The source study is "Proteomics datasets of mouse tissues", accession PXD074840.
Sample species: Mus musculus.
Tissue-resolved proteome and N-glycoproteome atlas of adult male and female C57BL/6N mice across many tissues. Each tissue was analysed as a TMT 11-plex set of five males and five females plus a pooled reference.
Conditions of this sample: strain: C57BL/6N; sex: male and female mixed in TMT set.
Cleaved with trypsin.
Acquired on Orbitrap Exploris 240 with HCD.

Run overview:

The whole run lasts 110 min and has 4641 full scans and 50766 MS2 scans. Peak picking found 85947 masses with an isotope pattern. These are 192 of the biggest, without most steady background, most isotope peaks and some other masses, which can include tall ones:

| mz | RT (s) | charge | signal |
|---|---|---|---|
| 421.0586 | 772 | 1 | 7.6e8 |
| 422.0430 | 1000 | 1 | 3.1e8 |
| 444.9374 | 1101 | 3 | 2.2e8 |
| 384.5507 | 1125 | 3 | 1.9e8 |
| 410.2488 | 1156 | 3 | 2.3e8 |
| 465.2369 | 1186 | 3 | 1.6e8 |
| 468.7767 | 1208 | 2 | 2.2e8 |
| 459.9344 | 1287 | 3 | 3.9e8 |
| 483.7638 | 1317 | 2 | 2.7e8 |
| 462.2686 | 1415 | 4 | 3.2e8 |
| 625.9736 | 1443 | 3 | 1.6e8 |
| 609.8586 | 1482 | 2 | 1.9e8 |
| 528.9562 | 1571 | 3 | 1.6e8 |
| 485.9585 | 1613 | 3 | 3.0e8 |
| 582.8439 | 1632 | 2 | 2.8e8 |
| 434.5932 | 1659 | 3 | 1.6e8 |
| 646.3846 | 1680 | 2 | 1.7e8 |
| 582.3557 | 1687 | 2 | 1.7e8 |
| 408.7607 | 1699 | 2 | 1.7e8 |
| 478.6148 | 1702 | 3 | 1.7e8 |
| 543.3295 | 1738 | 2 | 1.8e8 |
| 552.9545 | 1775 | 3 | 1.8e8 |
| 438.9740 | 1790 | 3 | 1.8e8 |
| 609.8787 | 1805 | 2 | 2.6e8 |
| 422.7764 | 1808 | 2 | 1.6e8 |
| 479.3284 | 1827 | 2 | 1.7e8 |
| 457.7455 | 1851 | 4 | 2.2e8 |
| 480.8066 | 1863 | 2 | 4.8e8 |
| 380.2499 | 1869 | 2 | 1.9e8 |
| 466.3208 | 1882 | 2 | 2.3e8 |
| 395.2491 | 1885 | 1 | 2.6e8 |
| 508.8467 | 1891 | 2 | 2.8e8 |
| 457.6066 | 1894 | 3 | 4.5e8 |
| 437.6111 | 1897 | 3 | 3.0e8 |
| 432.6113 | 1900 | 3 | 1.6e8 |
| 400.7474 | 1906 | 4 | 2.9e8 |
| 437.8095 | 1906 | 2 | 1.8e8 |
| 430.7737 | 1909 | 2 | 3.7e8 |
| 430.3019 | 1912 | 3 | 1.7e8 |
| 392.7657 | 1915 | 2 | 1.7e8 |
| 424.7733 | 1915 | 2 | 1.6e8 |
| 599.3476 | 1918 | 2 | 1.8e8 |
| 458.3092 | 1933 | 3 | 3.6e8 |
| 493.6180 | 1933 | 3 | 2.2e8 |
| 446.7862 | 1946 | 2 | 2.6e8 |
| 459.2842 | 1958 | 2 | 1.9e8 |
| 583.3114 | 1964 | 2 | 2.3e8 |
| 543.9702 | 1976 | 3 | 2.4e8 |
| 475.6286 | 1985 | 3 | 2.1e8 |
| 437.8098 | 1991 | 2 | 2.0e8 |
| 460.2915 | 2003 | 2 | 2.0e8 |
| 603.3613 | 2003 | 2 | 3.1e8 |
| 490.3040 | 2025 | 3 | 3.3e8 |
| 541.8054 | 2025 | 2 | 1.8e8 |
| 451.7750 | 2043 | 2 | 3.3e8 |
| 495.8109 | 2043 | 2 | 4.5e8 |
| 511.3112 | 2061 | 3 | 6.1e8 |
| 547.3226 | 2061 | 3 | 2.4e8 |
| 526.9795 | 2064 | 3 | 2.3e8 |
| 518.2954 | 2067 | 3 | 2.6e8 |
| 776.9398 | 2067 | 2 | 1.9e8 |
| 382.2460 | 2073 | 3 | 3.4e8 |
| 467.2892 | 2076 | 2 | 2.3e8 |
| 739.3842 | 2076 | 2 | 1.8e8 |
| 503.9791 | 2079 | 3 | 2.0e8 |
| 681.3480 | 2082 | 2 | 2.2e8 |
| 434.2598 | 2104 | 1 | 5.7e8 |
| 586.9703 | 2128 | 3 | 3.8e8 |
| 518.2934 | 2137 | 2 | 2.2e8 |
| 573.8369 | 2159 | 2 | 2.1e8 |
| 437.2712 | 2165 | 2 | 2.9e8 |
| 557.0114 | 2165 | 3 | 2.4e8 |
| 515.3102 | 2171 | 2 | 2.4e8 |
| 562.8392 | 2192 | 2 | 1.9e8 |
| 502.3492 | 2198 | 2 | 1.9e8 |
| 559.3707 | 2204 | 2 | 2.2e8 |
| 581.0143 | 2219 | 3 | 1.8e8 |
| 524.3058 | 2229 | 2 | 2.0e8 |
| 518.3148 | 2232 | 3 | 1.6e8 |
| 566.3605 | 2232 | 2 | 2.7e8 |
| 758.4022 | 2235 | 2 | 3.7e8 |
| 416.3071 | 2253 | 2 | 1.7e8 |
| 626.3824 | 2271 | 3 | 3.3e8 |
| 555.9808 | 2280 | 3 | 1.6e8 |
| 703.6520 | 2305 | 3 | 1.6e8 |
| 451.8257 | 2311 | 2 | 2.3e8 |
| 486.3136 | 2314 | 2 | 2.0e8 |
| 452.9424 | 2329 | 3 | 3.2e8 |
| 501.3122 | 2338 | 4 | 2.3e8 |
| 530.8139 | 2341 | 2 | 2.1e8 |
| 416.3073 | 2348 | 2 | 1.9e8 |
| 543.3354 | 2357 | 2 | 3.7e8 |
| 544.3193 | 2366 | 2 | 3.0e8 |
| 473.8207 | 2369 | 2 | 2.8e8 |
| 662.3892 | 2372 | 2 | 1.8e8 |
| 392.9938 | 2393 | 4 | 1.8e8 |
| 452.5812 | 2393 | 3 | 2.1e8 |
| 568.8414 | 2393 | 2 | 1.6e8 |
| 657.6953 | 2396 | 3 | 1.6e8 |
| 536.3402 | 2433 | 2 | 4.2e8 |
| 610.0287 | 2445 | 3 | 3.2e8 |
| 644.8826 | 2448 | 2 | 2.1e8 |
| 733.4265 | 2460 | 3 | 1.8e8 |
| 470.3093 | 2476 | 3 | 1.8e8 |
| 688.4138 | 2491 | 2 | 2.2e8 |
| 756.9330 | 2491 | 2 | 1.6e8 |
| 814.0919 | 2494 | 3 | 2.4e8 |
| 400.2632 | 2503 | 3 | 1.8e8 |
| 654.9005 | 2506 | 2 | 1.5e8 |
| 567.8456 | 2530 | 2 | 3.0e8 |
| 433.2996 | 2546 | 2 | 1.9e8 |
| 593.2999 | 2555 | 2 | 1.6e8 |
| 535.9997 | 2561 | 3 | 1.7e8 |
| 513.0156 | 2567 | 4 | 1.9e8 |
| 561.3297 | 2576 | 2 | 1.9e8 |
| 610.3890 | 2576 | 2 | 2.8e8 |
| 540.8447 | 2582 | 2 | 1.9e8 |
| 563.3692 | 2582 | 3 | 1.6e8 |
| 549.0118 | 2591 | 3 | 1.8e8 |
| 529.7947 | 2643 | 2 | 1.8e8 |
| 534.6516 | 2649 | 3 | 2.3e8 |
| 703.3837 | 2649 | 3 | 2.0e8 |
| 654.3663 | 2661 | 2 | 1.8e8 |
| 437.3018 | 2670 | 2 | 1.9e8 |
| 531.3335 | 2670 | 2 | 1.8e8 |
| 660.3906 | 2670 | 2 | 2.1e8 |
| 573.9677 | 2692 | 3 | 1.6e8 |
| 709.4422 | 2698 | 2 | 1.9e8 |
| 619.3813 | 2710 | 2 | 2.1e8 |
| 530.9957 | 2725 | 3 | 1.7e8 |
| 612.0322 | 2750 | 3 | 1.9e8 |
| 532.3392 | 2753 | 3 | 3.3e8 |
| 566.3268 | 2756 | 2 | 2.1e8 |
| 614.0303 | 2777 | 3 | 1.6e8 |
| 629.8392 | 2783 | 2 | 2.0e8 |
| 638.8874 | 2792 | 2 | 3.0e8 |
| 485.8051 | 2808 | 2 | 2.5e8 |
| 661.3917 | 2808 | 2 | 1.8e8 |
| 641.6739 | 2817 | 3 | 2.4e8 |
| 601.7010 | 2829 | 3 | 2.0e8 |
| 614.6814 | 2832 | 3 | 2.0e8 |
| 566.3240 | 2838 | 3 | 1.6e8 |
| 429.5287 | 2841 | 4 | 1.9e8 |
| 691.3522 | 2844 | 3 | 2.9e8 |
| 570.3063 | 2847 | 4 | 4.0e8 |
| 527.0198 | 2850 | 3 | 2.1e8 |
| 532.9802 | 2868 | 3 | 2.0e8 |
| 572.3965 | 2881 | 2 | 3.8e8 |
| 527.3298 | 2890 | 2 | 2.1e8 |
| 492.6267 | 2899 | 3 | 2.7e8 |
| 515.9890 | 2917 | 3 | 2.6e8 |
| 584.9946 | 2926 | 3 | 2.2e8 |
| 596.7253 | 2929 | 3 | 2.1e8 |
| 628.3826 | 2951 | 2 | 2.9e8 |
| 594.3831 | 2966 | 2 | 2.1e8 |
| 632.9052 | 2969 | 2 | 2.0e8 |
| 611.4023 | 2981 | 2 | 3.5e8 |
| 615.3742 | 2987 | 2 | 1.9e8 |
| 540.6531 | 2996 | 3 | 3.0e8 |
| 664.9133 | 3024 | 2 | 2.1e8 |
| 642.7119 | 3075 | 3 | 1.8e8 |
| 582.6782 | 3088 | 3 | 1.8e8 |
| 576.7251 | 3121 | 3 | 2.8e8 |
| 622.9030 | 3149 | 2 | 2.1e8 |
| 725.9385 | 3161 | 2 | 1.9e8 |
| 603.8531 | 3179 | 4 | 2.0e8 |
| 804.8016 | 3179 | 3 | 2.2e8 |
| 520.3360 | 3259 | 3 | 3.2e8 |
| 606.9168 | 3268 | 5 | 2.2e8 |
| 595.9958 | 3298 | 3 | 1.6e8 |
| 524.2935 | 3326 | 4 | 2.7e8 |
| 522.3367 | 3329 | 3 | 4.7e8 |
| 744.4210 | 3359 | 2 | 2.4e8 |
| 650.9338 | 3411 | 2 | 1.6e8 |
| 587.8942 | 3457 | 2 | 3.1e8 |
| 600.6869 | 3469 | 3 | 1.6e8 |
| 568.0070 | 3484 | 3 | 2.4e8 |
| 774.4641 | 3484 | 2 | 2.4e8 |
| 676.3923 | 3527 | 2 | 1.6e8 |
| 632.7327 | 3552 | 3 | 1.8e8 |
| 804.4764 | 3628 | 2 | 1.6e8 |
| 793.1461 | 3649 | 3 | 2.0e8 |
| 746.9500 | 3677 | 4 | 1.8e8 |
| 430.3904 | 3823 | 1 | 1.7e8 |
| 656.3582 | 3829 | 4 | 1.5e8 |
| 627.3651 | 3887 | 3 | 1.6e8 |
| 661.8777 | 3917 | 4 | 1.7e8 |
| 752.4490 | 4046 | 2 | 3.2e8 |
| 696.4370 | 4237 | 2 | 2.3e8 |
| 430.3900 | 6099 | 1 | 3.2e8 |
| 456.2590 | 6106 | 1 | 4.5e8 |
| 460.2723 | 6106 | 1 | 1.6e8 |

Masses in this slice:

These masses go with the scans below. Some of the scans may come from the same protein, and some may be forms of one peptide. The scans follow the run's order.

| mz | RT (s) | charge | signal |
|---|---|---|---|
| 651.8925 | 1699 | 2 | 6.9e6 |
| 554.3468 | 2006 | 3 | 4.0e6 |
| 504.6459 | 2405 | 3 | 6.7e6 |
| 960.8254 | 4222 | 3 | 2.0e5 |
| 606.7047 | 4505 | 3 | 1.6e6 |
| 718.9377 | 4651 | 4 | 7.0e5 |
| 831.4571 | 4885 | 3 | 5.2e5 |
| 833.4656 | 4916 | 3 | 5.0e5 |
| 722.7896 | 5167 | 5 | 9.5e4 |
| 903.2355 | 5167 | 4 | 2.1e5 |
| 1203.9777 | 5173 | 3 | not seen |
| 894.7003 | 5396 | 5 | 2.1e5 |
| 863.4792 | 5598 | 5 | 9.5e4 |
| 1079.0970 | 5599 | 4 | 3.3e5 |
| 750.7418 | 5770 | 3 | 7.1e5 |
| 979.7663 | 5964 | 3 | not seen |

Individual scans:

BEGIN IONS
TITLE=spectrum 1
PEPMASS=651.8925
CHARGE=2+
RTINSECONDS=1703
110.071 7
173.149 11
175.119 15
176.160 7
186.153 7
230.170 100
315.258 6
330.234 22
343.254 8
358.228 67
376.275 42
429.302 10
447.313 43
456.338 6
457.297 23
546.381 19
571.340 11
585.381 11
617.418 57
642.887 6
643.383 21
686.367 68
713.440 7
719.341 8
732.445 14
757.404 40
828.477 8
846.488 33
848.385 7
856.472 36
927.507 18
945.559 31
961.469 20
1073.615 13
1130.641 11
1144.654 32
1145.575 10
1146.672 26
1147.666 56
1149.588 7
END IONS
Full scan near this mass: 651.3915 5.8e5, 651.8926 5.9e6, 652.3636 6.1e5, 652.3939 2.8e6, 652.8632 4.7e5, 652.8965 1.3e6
Top candidate: [TMT6plex]-QVNDAVAK[TMT6plex] (0.99)
Source protein: Succinate-semialdehyde dehydrogenase, mitochondrial (Aldh5a1, Q8BWF0)
Identified fragments:
m/z 230.170: cleaved tag
m/z 686.367: b4
m/z 358.228: b1
m/z 617.418: y4
m/z 447.313: y2
m/z 376.275: y1
m/z 757.404: b5
m/z 856.472: b6
m/z 846.488: y6
m/z 945.559: y7
m/z 457.297: b2
m/z 330.234: a1
m/z 643.383: prec-17^2
m/z 546.381: y3
m/z 927.507: b7
m/z 732.445: y5
m/z 571.340: b3
m/z 429.302: a2
m/z 828.477: y6-18
m/z 642.887: prec-18^2

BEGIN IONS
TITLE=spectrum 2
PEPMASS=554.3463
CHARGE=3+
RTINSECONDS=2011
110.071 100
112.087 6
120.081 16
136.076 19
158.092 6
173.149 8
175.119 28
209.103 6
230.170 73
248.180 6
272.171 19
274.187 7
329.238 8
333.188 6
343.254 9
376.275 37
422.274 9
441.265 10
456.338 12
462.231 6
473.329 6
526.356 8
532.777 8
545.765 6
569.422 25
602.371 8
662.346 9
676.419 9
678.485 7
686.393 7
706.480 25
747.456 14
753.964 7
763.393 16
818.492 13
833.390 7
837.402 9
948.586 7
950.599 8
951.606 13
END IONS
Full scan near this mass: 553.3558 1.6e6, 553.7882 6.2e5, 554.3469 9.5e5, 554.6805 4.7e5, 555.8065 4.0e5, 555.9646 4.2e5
Top candidate: [TMT6plex]-ILLHHAANSVK[TMT6plex] (0.99)
Source protein: Succinate-semialdehyde dehydrogenase, mitochondrial (Aldh5a1, Q8BWF0)
Identified fragments:
m/z 110.071: immonium H
m/z 230.170: cleaved tag
m/z 376.275: y1
m/z 569.422: b3
m/z 706.480: b4
m/z 747.456: y5
m/z 818.492: y6
m/z 456.338: b2
m/z 676.419: y4
m/z 343.254: b1
m/z 422.274: b5^2
m/z 678.485: a4
m/z 209.103: int HA

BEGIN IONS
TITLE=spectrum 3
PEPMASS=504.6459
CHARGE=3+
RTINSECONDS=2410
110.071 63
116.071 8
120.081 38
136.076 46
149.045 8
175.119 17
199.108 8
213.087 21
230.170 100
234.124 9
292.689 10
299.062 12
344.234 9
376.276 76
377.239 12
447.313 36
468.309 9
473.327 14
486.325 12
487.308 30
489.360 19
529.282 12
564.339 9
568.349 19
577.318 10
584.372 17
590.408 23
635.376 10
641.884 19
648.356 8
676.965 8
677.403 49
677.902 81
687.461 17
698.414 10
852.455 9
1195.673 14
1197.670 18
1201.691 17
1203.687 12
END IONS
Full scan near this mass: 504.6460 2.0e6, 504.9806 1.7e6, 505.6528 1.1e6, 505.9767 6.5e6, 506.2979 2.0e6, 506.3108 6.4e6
Top candidate: [TMT6plex]-FAEAMK[TMT6plex]K[TMT6plex] (0.98)
Source protein: Succinate-semialdehyde dehydrogenase, mitochondrial (Aldh5a1, Q8BWF0)
Identified fragments:
m/z 230.170: cleaved tag
m/z 376.276: y1
m/z 120.081: immonium F
m/z 568.349: y6^2
m/z 377.239: b1
m/z 577.318: b3
m/z 468.309: y4^2
m/z 648.356: b4

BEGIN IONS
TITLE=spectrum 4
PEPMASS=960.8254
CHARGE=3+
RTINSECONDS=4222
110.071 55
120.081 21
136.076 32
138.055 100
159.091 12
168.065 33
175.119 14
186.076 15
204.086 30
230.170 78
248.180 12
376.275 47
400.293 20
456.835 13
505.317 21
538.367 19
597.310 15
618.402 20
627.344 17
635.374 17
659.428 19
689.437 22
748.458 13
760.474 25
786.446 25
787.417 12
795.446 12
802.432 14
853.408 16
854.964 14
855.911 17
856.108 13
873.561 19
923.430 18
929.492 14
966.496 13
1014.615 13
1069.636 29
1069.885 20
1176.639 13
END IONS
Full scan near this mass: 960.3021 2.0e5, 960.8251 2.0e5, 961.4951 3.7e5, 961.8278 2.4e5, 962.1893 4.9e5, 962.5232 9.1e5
Top candidate: [TMT6plex]-LWEEAAYDQSLPDFTHIQMK[TMT6plex] (0.90)
Source protein: Barttin (Bsnd, Q8VIM4)
Identified fragments:
m/z 230.170: cleaved tag
m/z 110.071: immonium H
m/z 376.275: y1
m/z 136.076: immonium Y
m/z 120.081: immonium F
m/z 635.374: y3
m/z 929.492: b6
m/z 748.458: y4
m/z 159.091: immonium W
m/z 787.417: b4

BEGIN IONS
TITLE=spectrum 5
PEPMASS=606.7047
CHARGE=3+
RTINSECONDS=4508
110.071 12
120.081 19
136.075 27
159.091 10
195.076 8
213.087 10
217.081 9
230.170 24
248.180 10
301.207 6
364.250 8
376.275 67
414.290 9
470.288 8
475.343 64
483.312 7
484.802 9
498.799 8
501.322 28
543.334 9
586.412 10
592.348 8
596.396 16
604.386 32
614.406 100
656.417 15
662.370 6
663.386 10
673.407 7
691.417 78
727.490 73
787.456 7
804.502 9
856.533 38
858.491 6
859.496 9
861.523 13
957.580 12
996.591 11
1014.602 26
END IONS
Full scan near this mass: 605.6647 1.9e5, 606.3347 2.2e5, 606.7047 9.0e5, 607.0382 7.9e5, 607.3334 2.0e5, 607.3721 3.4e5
Top candidate: [TMT6plex]-ALSLLETGLSEVK[TMT6plex] (0.99)
Source protein: Barttin (Bsnd, Q8VIM4)
Identified fragments:
m/z 614.406: b4
m/z 691.417: y4
m/z 727.490: b5
m/z 376.275: y1
m/z 475.343: y2
m/z 856.533: b6
m/z 604.386: y3
m/z 501.322: b3
m/z 1014.602: b8
m/z 230.170: cleaved tag
m/z 596.396: b4-18
m/z 861.523: y6
m/z 957.580: b7
m/z 996.591: b8-18
m/z 586.412: a4
m/z 804.502: y5
m/z 414.290: b2
m/z 217.081: int SE
m/z 483.312: b3-18
m/z 673.407: y4-18
m/z 301.207: b1
Probable co-eluting peptide: [TMT6plex]-VVDLMAYMASK[TMT6plex]E, 3+, precursor 605.66. Ions: b3 543.334, y3 592.348, b4 656.417, y4 663.386, b5 787.456, b6 858.491

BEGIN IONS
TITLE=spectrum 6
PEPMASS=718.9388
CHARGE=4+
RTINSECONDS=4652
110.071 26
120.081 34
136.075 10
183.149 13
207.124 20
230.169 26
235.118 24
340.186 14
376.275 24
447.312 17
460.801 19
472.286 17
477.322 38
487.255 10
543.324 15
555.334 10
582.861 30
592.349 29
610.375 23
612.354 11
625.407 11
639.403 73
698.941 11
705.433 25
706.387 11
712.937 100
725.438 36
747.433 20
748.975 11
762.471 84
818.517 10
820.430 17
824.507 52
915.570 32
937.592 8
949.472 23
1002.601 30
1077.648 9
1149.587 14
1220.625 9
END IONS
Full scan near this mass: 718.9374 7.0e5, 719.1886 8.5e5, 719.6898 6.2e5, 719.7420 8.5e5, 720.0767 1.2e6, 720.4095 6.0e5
Top candidate: [TMT6plex]-SVFK[TMT6plex]PFIFVPHISPLLDTK[TMT6plex] (0.99)
Source protein: Secernin-3 (Scrn3, Q3TMH2)
Identified fragments:
m/z 712.937: b8^2
m/z 762.471: b9^2
m/z 639.403: b7^2
m/z 477.322: y2
m/z 120.081: immonium F
m/z 915.570: y6
m/z 582.861: b6^2
m/z 1002.601: y7
m/z 592.349: y3
m/z 230.169: cleaved tag
m/z 110.071: immonium H
m/z 705.433: y4
m/z 235.118: int PH
m/z 376.275: y1
m/z 207.124: int PH-28
m/z 460.801: b4^2
m/z 818.517: y5

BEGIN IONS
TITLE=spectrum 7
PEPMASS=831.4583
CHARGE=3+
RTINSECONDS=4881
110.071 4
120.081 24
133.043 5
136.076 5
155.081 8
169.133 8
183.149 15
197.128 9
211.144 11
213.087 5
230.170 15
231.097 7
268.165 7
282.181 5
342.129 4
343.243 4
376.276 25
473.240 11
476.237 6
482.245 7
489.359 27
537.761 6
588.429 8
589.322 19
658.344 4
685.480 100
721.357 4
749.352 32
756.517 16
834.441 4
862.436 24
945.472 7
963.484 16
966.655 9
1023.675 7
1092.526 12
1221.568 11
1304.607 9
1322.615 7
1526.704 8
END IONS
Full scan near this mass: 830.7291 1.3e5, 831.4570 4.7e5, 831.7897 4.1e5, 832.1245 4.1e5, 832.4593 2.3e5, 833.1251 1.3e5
Top candidate: [TMT6plex]-DMLC[Carbamidomethyl]ITEETFGPLAPVIK[TMT6plex] (0.99)
Source protein: Succinate-semialdehyde dehydrogenase, mitochondrial (Aldh5a1, Q8BWF0)
Identified fragments:
m/z 685.480: y4
m/z 749.352: b4
m/z 489.359: y2
m/z 376.276: y1
m/z 862.436: b5
m/z 120.081: immonium F
m/z 589.322: b3
m/z 963.484: b6
m/z 756.517: y5
m/z 183.149: int PL-28
m/z 230.170: cleaved tag
m/z 1092.526: b7
m/z 1221.568: b8
m/z 211.144: int PL
m/z 1304.607: b9-18
m/z 197.128: int PV
m/z 966.655: y7
m/z 155.081: int GP
m/z 588.429: y3
m/z 1526.704: b11
m/z 169.133: int PV-28
m/z 1322.615: b9
m/z 945.472: b6-18
m/z 231.097: int TE
m/z 268.165: int GPL
m/z 1023.675: y8
m/z 476.237: b2
m/z 213.087: int TE-18
m/z 282.181: int PLA
m/z 133.043: immonium C(cam)
m/z 721.357: a4
m/z 834.441: a5
m/z 343.243: y4^2

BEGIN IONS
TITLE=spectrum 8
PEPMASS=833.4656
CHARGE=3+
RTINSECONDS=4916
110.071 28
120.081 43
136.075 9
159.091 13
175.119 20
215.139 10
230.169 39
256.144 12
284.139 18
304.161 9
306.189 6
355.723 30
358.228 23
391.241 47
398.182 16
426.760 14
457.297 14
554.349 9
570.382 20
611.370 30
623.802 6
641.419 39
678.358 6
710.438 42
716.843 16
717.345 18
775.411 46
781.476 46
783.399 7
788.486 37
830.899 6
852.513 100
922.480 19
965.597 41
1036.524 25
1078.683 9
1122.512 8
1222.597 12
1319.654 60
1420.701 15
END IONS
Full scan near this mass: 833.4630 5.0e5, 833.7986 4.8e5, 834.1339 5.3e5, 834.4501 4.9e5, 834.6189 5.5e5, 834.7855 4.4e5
Top candidate: [TMT6plex]-QPVGVAAIITPWNFPSAMITR (0.99)
Source protein: Succinate-semialdehyde dehydrogenase, mitochondrial (Aldh5a1, Q8BWF0)
Identified fragments:
m/z 852.513: b7
m/z 1319.654: y11
m/z 781.476: b6
m/z 775.411: y7
m/z 120.081: immonium F
m/z 710.438: b5
m/z 965.597: b8
m/z 230.169: cleaved tag
m/z 611.370: b4
m/z 1036.524: y9
m/z 358.228: b1
m/z 175.119: y1
m/z 922.480: y8
m/z 284.139: int PW
m/z 398.182: int PWN
m/z 1420.701: y12
m/z 159.091: immonium W
m/z 256.144: int PW-28
m/z 1222.597: y10
m/z 215.139: int IT
m/z 554.349: b3
m/z 1078.683: b9
m/z 678.358: y6

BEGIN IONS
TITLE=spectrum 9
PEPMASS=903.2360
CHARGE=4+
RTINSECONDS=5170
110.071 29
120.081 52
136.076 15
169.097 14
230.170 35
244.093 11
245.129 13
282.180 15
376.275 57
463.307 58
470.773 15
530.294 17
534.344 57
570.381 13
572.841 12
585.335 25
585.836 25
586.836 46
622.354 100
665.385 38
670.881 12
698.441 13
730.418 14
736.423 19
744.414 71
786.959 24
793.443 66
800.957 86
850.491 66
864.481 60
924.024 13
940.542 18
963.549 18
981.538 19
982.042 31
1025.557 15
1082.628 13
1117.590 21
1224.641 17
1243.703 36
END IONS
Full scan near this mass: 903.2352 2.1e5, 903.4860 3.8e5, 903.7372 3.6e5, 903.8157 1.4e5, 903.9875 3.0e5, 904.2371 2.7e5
Top candidate: [TMT6plex]-RVSMELGGLAPFIVFDSANVDQAVAGAMASK[TMT6plex] (0.99)
Source protein: Succinate-semialdehyde dehydrogenase, mitochondrial (Aldh5a1, Q8BWF0)
Identified fragments:
m/z 622.354: b10^2
m/z 800.957: b13^2
m/z 744.414: b12^2
m/z 850.491: b14^2
m/z 793.443: y6
m/z 864.481: y7
m/z 463.307: y2
m/z 376.275: y1
m/z 534.344: y3
m/z 120.081: immonium F
m/z 586.836: b9^2
m/z 665.385: y4
m/z 1243.703: b10
m/z 230.170: cleaved tag
m/z 982.042: b16^2 M+1
m/z 1117.590: b19^2
m/z 736.423: y5
m/z 981.538: b16^2
m/z 963.549: y8
m/z 1224.641: b21^2
m/z 530.294: b8^2
m/z 282.180: int LAP
m/z 169.097: int AP
m/z 245.129: int PF
m/z 924.024: b15^2
m/z 670.881: b11^2
m/z 244.093: int DQ
Probable co-eluting peptide: [TMT6plex]-QVIQQNPALLPALLQQLGQENPQLLQQISR, 4+, precursor 902.77. Ions: b3 570.381, b4 698.441, b6 940.542, y9 1082.628

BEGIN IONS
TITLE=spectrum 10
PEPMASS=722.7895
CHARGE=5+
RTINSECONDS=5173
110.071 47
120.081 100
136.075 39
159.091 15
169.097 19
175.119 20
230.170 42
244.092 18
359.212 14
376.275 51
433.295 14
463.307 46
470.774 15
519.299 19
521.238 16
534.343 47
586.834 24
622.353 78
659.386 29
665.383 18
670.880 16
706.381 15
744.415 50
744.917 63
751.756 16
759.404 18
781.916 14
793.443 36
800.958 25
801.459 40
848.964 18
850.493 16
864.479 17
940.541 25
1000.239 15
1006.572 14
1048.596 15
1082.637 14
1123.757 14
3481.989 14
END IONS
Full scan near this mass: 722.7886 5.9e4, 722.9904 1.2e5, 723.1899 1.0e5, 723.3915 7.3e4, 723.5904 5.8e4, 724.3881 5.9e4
Same neutral mass as scan 9, in a different charge state and at about the same time. The peaks in common include scan 9's b13^2, b14^2, y1, y2, y3, y4, y6 and y7.
Top candidate: [TMT6plex]-RVSMELGGLAPFIVFDSANVDQAVAGAMASK[TMT6plex] (0.90)
Source protein: Succinate-semialdehyde dehydrogenase, mitochondrial (Aldh5a1, Q8BWF0)
Identified fragments:
m/z 120.081: immonium F
m/z 622.353: b10^2
m/z 744.917: b12^2 M+1
m/z 376.275: y1
m/z 744.415: b12^2
m/z 534.343: y3
m/z 463.307: y2
m/z 230.170: cleaved tag
m/z 801.459: b13^2 M+1
m/z 793.443: y6
m/z 800.958: b13^2
m/z 586.834: b9^2
m/z 169.097: int AP
m/z 665.383: y4
m/z 244.092: int DQ
m/z 864.479: y7
m/z 670.880: b11^2
m/z 850.493: b14^2

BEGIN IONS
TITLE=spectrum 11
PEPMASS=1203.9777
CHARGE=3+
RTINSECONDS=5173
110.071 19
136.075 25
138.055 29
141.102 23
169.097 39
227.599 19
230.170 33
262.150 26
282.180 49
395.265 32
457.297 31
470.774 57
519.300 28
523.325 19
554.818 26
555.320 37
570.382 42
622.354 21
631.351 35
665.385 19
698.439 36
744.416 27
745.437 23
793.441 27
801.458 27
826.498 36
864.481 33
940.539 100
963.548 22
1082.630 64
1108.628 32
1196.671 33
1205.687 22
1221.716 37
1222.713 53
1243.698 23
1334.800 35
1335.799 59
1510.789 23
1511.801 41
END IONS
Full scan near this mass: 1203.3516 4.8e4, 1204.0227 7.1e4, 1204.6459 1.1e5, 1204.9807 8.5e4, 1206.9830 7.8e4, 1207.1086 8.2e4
Same neutral mass as scan 10, in a different charge state and at about the same time. The peaks in common include that scan's b10^2, b12^2, y4, y6 and y7.
Top candidate: [TMT6plex]-RVSMELGGLAPFIVFDSANVDQAVAGAMASK[TMT6plex] (0.60) / anything else (0.40)
Source protein: Succinate-semialdehyde dehydrogenase, mitochondrial (Aldh5a1, Q8BWF0), if the peptide is right
Identified fragments:
m/z 230.170: cleaved tag
m/z 864.481: y7
m/z 744.416: b12^2
m/z 793.441: y6
m/z 1243.698: b10
m/z 963.548: y8
m/z 622.354: b10^2
m/z 665.385: y4

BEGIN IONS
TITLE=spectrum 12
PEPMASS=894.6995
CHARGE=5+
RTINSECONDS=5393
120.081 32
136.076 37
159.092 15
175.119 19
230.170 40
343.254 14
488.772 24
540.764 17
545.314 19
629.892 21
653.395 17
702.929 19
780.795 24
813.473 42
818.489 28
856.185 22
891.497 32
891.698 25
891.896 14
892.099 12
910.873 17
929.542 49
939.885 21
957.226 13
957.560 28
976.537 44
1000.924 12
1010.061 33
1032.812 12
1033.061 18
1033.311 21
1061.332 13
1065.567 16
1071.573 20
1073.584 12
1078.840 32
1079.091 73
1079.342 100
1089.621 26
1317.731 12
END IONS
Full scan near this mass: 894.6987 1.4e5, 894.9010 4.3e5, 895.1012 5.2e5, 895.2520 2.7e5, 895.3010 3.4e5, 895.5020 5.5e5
Top candidate: [TMT6plex]-IITAESGK[TMT6plex]PLK[TMT6plex]EAQGEILYSALFLEWFSEEARR (0.90)
Source protein: Succinate-semialdehyde dehydrogenase, mitochondrial (Aldh5a1, Q8BWF0)
Identified fragments:
m/z 230.170: cleaved tag
m/z 136.076: immonium Y
m/z 120.081: immonium F
m/z 818.489: b17^3
m/z 780.795: b16^3
m/z 856.185: b18^3
m/z 629.892: b8^2
m/z 175.119: y1
m/z 540.764: y8^2
m/z 159.092: immonium W
m/z 343.254: b1
m/z 1000.924: b22^3
Probable co-eluting peptide: [TMT6plex]-LMEPIYLVEIQC[Carbamidomethyl]PEQVVGGIYGVLNRK[TMT6plex], 4+, precursor 894.75. Ions: b5 813.473, b6 976.537, b7 1089.621, b9 1317.731

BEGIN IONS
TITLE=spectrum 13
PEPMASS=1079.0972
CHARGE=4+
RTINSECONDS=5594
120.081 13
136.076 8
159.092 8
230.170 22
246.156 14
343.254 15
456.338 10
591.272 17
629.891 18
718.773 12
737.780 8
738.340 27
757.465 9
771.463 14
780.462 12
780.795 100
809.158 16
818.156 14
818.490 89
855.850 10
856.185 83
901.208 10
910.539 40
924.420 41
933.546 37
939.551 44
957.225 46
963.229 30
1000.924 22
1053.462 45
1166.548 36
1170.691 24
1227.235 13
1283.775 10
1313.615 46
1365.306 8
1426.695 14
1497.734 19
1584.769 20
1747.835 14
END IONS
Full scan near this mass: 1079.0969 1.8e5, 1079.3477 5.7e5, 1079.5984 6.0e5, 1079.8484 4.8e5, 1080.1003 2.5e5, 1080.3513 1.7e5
Compared with scan 12, this peptide measures about 156.10 Da lighter. Recurring here: scan 12's b1, b8^2, b16^3, b17^3, b18^3 and b22^3.
Top candidate: [TMT6plex]-IITAESGK[TMT6plex]PLK[TMT6plex]EAQGEILYSALFLEWFSEEAR (0.99)
Source protein: Succinate-semialdehyde dehydrogenase, mitochondrial (Aldh5a1, Q8BWF0)
Identified fragments:
m/z 780.795: b16^3
m/z 818.490: b17^3
m/z 856.185: b18^3
m/z 1313.615: y10
m/z 1053.462: y8
m/z 939.551: b20^3
m/z 924.420: y7
m/z 910.539: b19^3
m/z 1166.548: y9
m/z 963.229: b21^3
m/z 738.340: y6
m/z 1170.691: b16^2
m/z 230.170: cleaved tag
m/z 1000.924: b22^3
m/z 1584.769: y13
m/z 1497.734: y12
m/z 629.891: b8^2
m/z 591.272: y5
m/z 343.254: b1
m/z 1426.695: y11
m/z 1747.835: y14
m/z 246.156: y2
m/z 120.081: immonium F
m/z 1227.235: b17^2
m/z 718.773: b14^3
m/z 1283.775: b18^2
m/z 456.338: b2
m/z 757.465: b5
m/z 136.076: immonium Y
m/z 737.780: b15^3
m/z 159.092: immonium W
m/z 1365.306: b19^2

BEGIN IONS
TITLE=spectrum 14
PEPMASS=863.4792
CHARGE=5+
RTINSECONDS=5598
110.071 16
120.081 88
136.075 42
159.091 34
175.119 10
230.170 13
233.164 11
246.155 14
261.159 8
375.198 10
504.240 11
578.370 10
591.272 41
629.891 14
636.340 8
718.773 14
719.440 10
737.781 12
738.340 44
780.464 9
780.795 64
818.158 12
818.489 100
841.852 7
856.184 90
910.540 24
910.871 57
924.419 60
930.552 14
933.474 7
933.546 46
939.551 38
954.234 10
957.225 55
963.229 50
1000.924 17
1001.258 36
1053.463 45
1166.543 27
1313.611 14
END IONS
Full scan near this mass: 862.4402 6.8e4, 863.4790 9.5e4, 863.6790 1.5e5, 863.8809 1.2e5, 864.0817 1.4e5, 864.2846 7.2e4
Same neutral mass as scan 13, at another charge and at about the same time. Recurring here: that scan's b22^3, y2, y5, y6, y7, y8, y9 and y10.
Top candidate: [TMT6plex]-IITAESGK[TMT6plex]PLK[TMT6plex]EAQGEILYSALFLEWFSEEAR (0.99)
Source protein: Succinate-semialdehyde dehydrogenase, mitochondrial (Aldh5a1, Q8BWF0)
Identified fragments:
m/z 818.489: b17^3
m/z 856.184: b18^3
m/z 120.081: immonium F
m/z 780.795: b16^3
m/z 924.419: y7
m/z 910.871: b19^3 M+1
m/z 963.229: b21^3
m/z 1053.463: y8
m/z 738.340: y6
m/z 136.075: immonium Y
m/z 591.272: y5
m/z 939.551: b20^3
m/z 1001.258: b22^3 M+1
m/z 159.091: immonium W
m/z 1166.543: y9
m/z 910.540: b19^3
m/z 1000.924: b22^3
m/z 718.773: b14^3
m/z 246.155: y2
m/z 629.891: b8^2
m/z 1313.611: y10
m/z 230.170: cleaved tag
m/z 737.781: b15^3
m/z 504.240: y4
m/z 233.164: int LF-28
m/z 375.198: y3
m/z 175.119: y1
m/z 261.159: int LF

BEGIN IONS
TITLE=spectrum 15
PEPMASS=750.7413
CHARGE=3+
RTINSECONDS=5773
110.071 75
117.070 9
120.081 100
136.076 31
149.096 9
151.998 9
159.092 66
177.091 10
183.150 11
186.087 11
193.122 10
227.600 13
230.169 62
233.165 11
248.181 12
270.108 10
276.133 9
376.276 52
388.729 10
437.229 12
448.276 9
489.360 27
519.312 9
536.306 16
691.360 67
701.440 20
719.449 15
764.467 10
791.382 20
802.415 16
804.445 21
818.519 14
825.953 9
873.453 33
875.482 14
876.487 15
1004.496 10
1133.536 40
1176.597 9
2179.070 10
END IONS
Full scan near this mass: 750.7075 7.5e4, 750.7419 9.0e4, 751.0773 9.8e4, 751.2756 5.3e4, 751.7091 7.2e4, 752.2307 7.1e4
Top candidate: [TMT6plex]-GTGLDEAMEWLVETLK[TMT6plex] (0.99)
Source protein: ADP-ribosylation factor-like protein 1 (Arl1, P61211)
Identified fragments:
m/z 159.092: immonium W
m/z 230.169: cleaved tag
m/z 376.276: y1
m/z 1133.536: b9
m/z 873.453: b7
m/z 489.360: y2
m/z 701.440: y4-18
m/z 802.415: b6
m/z 719.449: y4
m/z 818.519: y5
m/z 1004.496: b8

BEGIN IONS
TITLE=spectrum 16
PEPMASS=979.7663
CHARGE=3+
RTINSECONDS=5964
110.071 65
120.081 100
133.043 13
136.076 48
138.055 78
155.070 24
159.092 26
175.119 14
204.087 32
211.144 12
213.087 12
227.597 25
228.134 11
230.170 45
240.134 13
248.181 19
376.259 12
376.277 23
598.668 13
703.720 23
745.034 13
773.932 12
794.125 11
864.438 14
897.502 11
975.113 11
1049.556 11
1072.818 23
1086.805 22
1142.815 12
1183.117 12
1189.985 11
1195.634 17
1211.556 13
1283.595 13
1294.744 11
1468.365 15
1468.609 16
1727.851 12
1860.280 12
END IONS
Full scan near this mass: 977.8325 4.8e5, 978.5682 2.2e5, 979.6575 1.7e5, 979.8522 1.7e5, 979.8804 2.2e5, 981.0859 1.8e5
Top candidate: no peptide assigned

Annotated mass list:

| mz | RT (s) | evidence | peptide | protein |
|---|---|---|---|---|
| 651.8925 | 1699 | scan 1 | [TMT6plex]-QVNDAVAK[TMT6plex] | Aldh5a1 |
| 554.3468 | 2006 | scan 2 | [TMT6plex]-ILLHHAANSVK[TMT6plex] | Aldh5a1 |
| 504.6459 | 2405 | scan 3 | [TMT6plex]-FAEAMK[TMT6plex]K[TMT6plex] | Aldh5a1 |
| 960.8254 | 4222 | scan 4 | [TMT6plex]-LWEEAAYDQSLPDFTHIQMK[TMT6plex] | Bsnd |
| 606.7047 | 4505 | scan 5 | [TMT6plex]-ALSLLETGLSEVK[TMT6plex] | Bsnd |
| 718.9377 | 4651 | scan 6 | [TMT6plex]-SVFK[TMT6plex]PFIFVPHISPLLDTK[TMT6plex] | Scrn3 |
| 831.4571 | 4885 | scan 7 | [TMT6plex]-DMLC[Carbamidomethyl]ITEETFGPLAPVIK[TMT6plex] | Aldh5a1 |
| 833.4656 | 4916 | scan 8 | [TMT6plex]-QPVGVAAIITPWNFPSAMITR | Aldh5a1 |
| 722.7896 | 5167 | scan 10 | [TMT6plex]-RVSMELGGLAPFIVFDSANVDQAVAGAMASK[TMT6plex] | Aldh5a1 |
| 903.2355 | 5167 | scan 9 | [TMT6plex]-RVSMELGGLAPFIVFDSANVDQAVAGAMASK[TMT6plex] | Aldh5a1 |
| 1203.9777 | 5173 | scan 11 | [TMT6plex]-RVSMELGGLAPFIVFDSANVDQAVAGAMASK[TMT6plex] (uncertain) | Aldh5a1, if the peptide is right |
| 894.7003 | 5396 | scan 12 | [TMT6plex]-IITAESGK[TMT6plex]PLK[TMT6plex]EAQGEILYSALFLEWFSEEARR | Aldh5a1 |
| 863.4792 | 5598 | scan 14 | [TMT6plex]-IITAESGK[TMT6plex]PLK[TMT6plex]EAQGEILYSALFLEWFSEEAR | Aldh5a1 |
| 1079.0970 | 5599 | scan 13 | [TMT6plex]-IITAESGK[TMT6plex]PLK[TMT6plex]EAQGEILYSALFLEWFSEEAR | Aldh5a1 |
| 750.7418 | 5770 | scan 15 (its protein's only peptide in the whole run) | [TMT6plex]-GTGLDEAMEWLVETLK[TMT6plex] | Arl1 (rests on one peptide) |
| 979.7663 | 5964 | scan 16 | not assigned | - |

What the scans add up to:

- Scans 1, 2, 3, 7, 8, 9, 10, 12, 13 and 14: 8 peptides of Succinate-semialdehyde dehydrogenase, mitochondrial (Aldh5a1, Q8BWF0). These scans cover residues 129-161, 181-201, 279-320, 348-354, 383-390 and 419-436 of its 523 residues. Scan 11 may belong here too.
- Scans 4 and 5: 2 peptides of Barttin (Bsnd, Q8VIM4). These scans cover residues 77-89 and 98-117 of its 307 residues.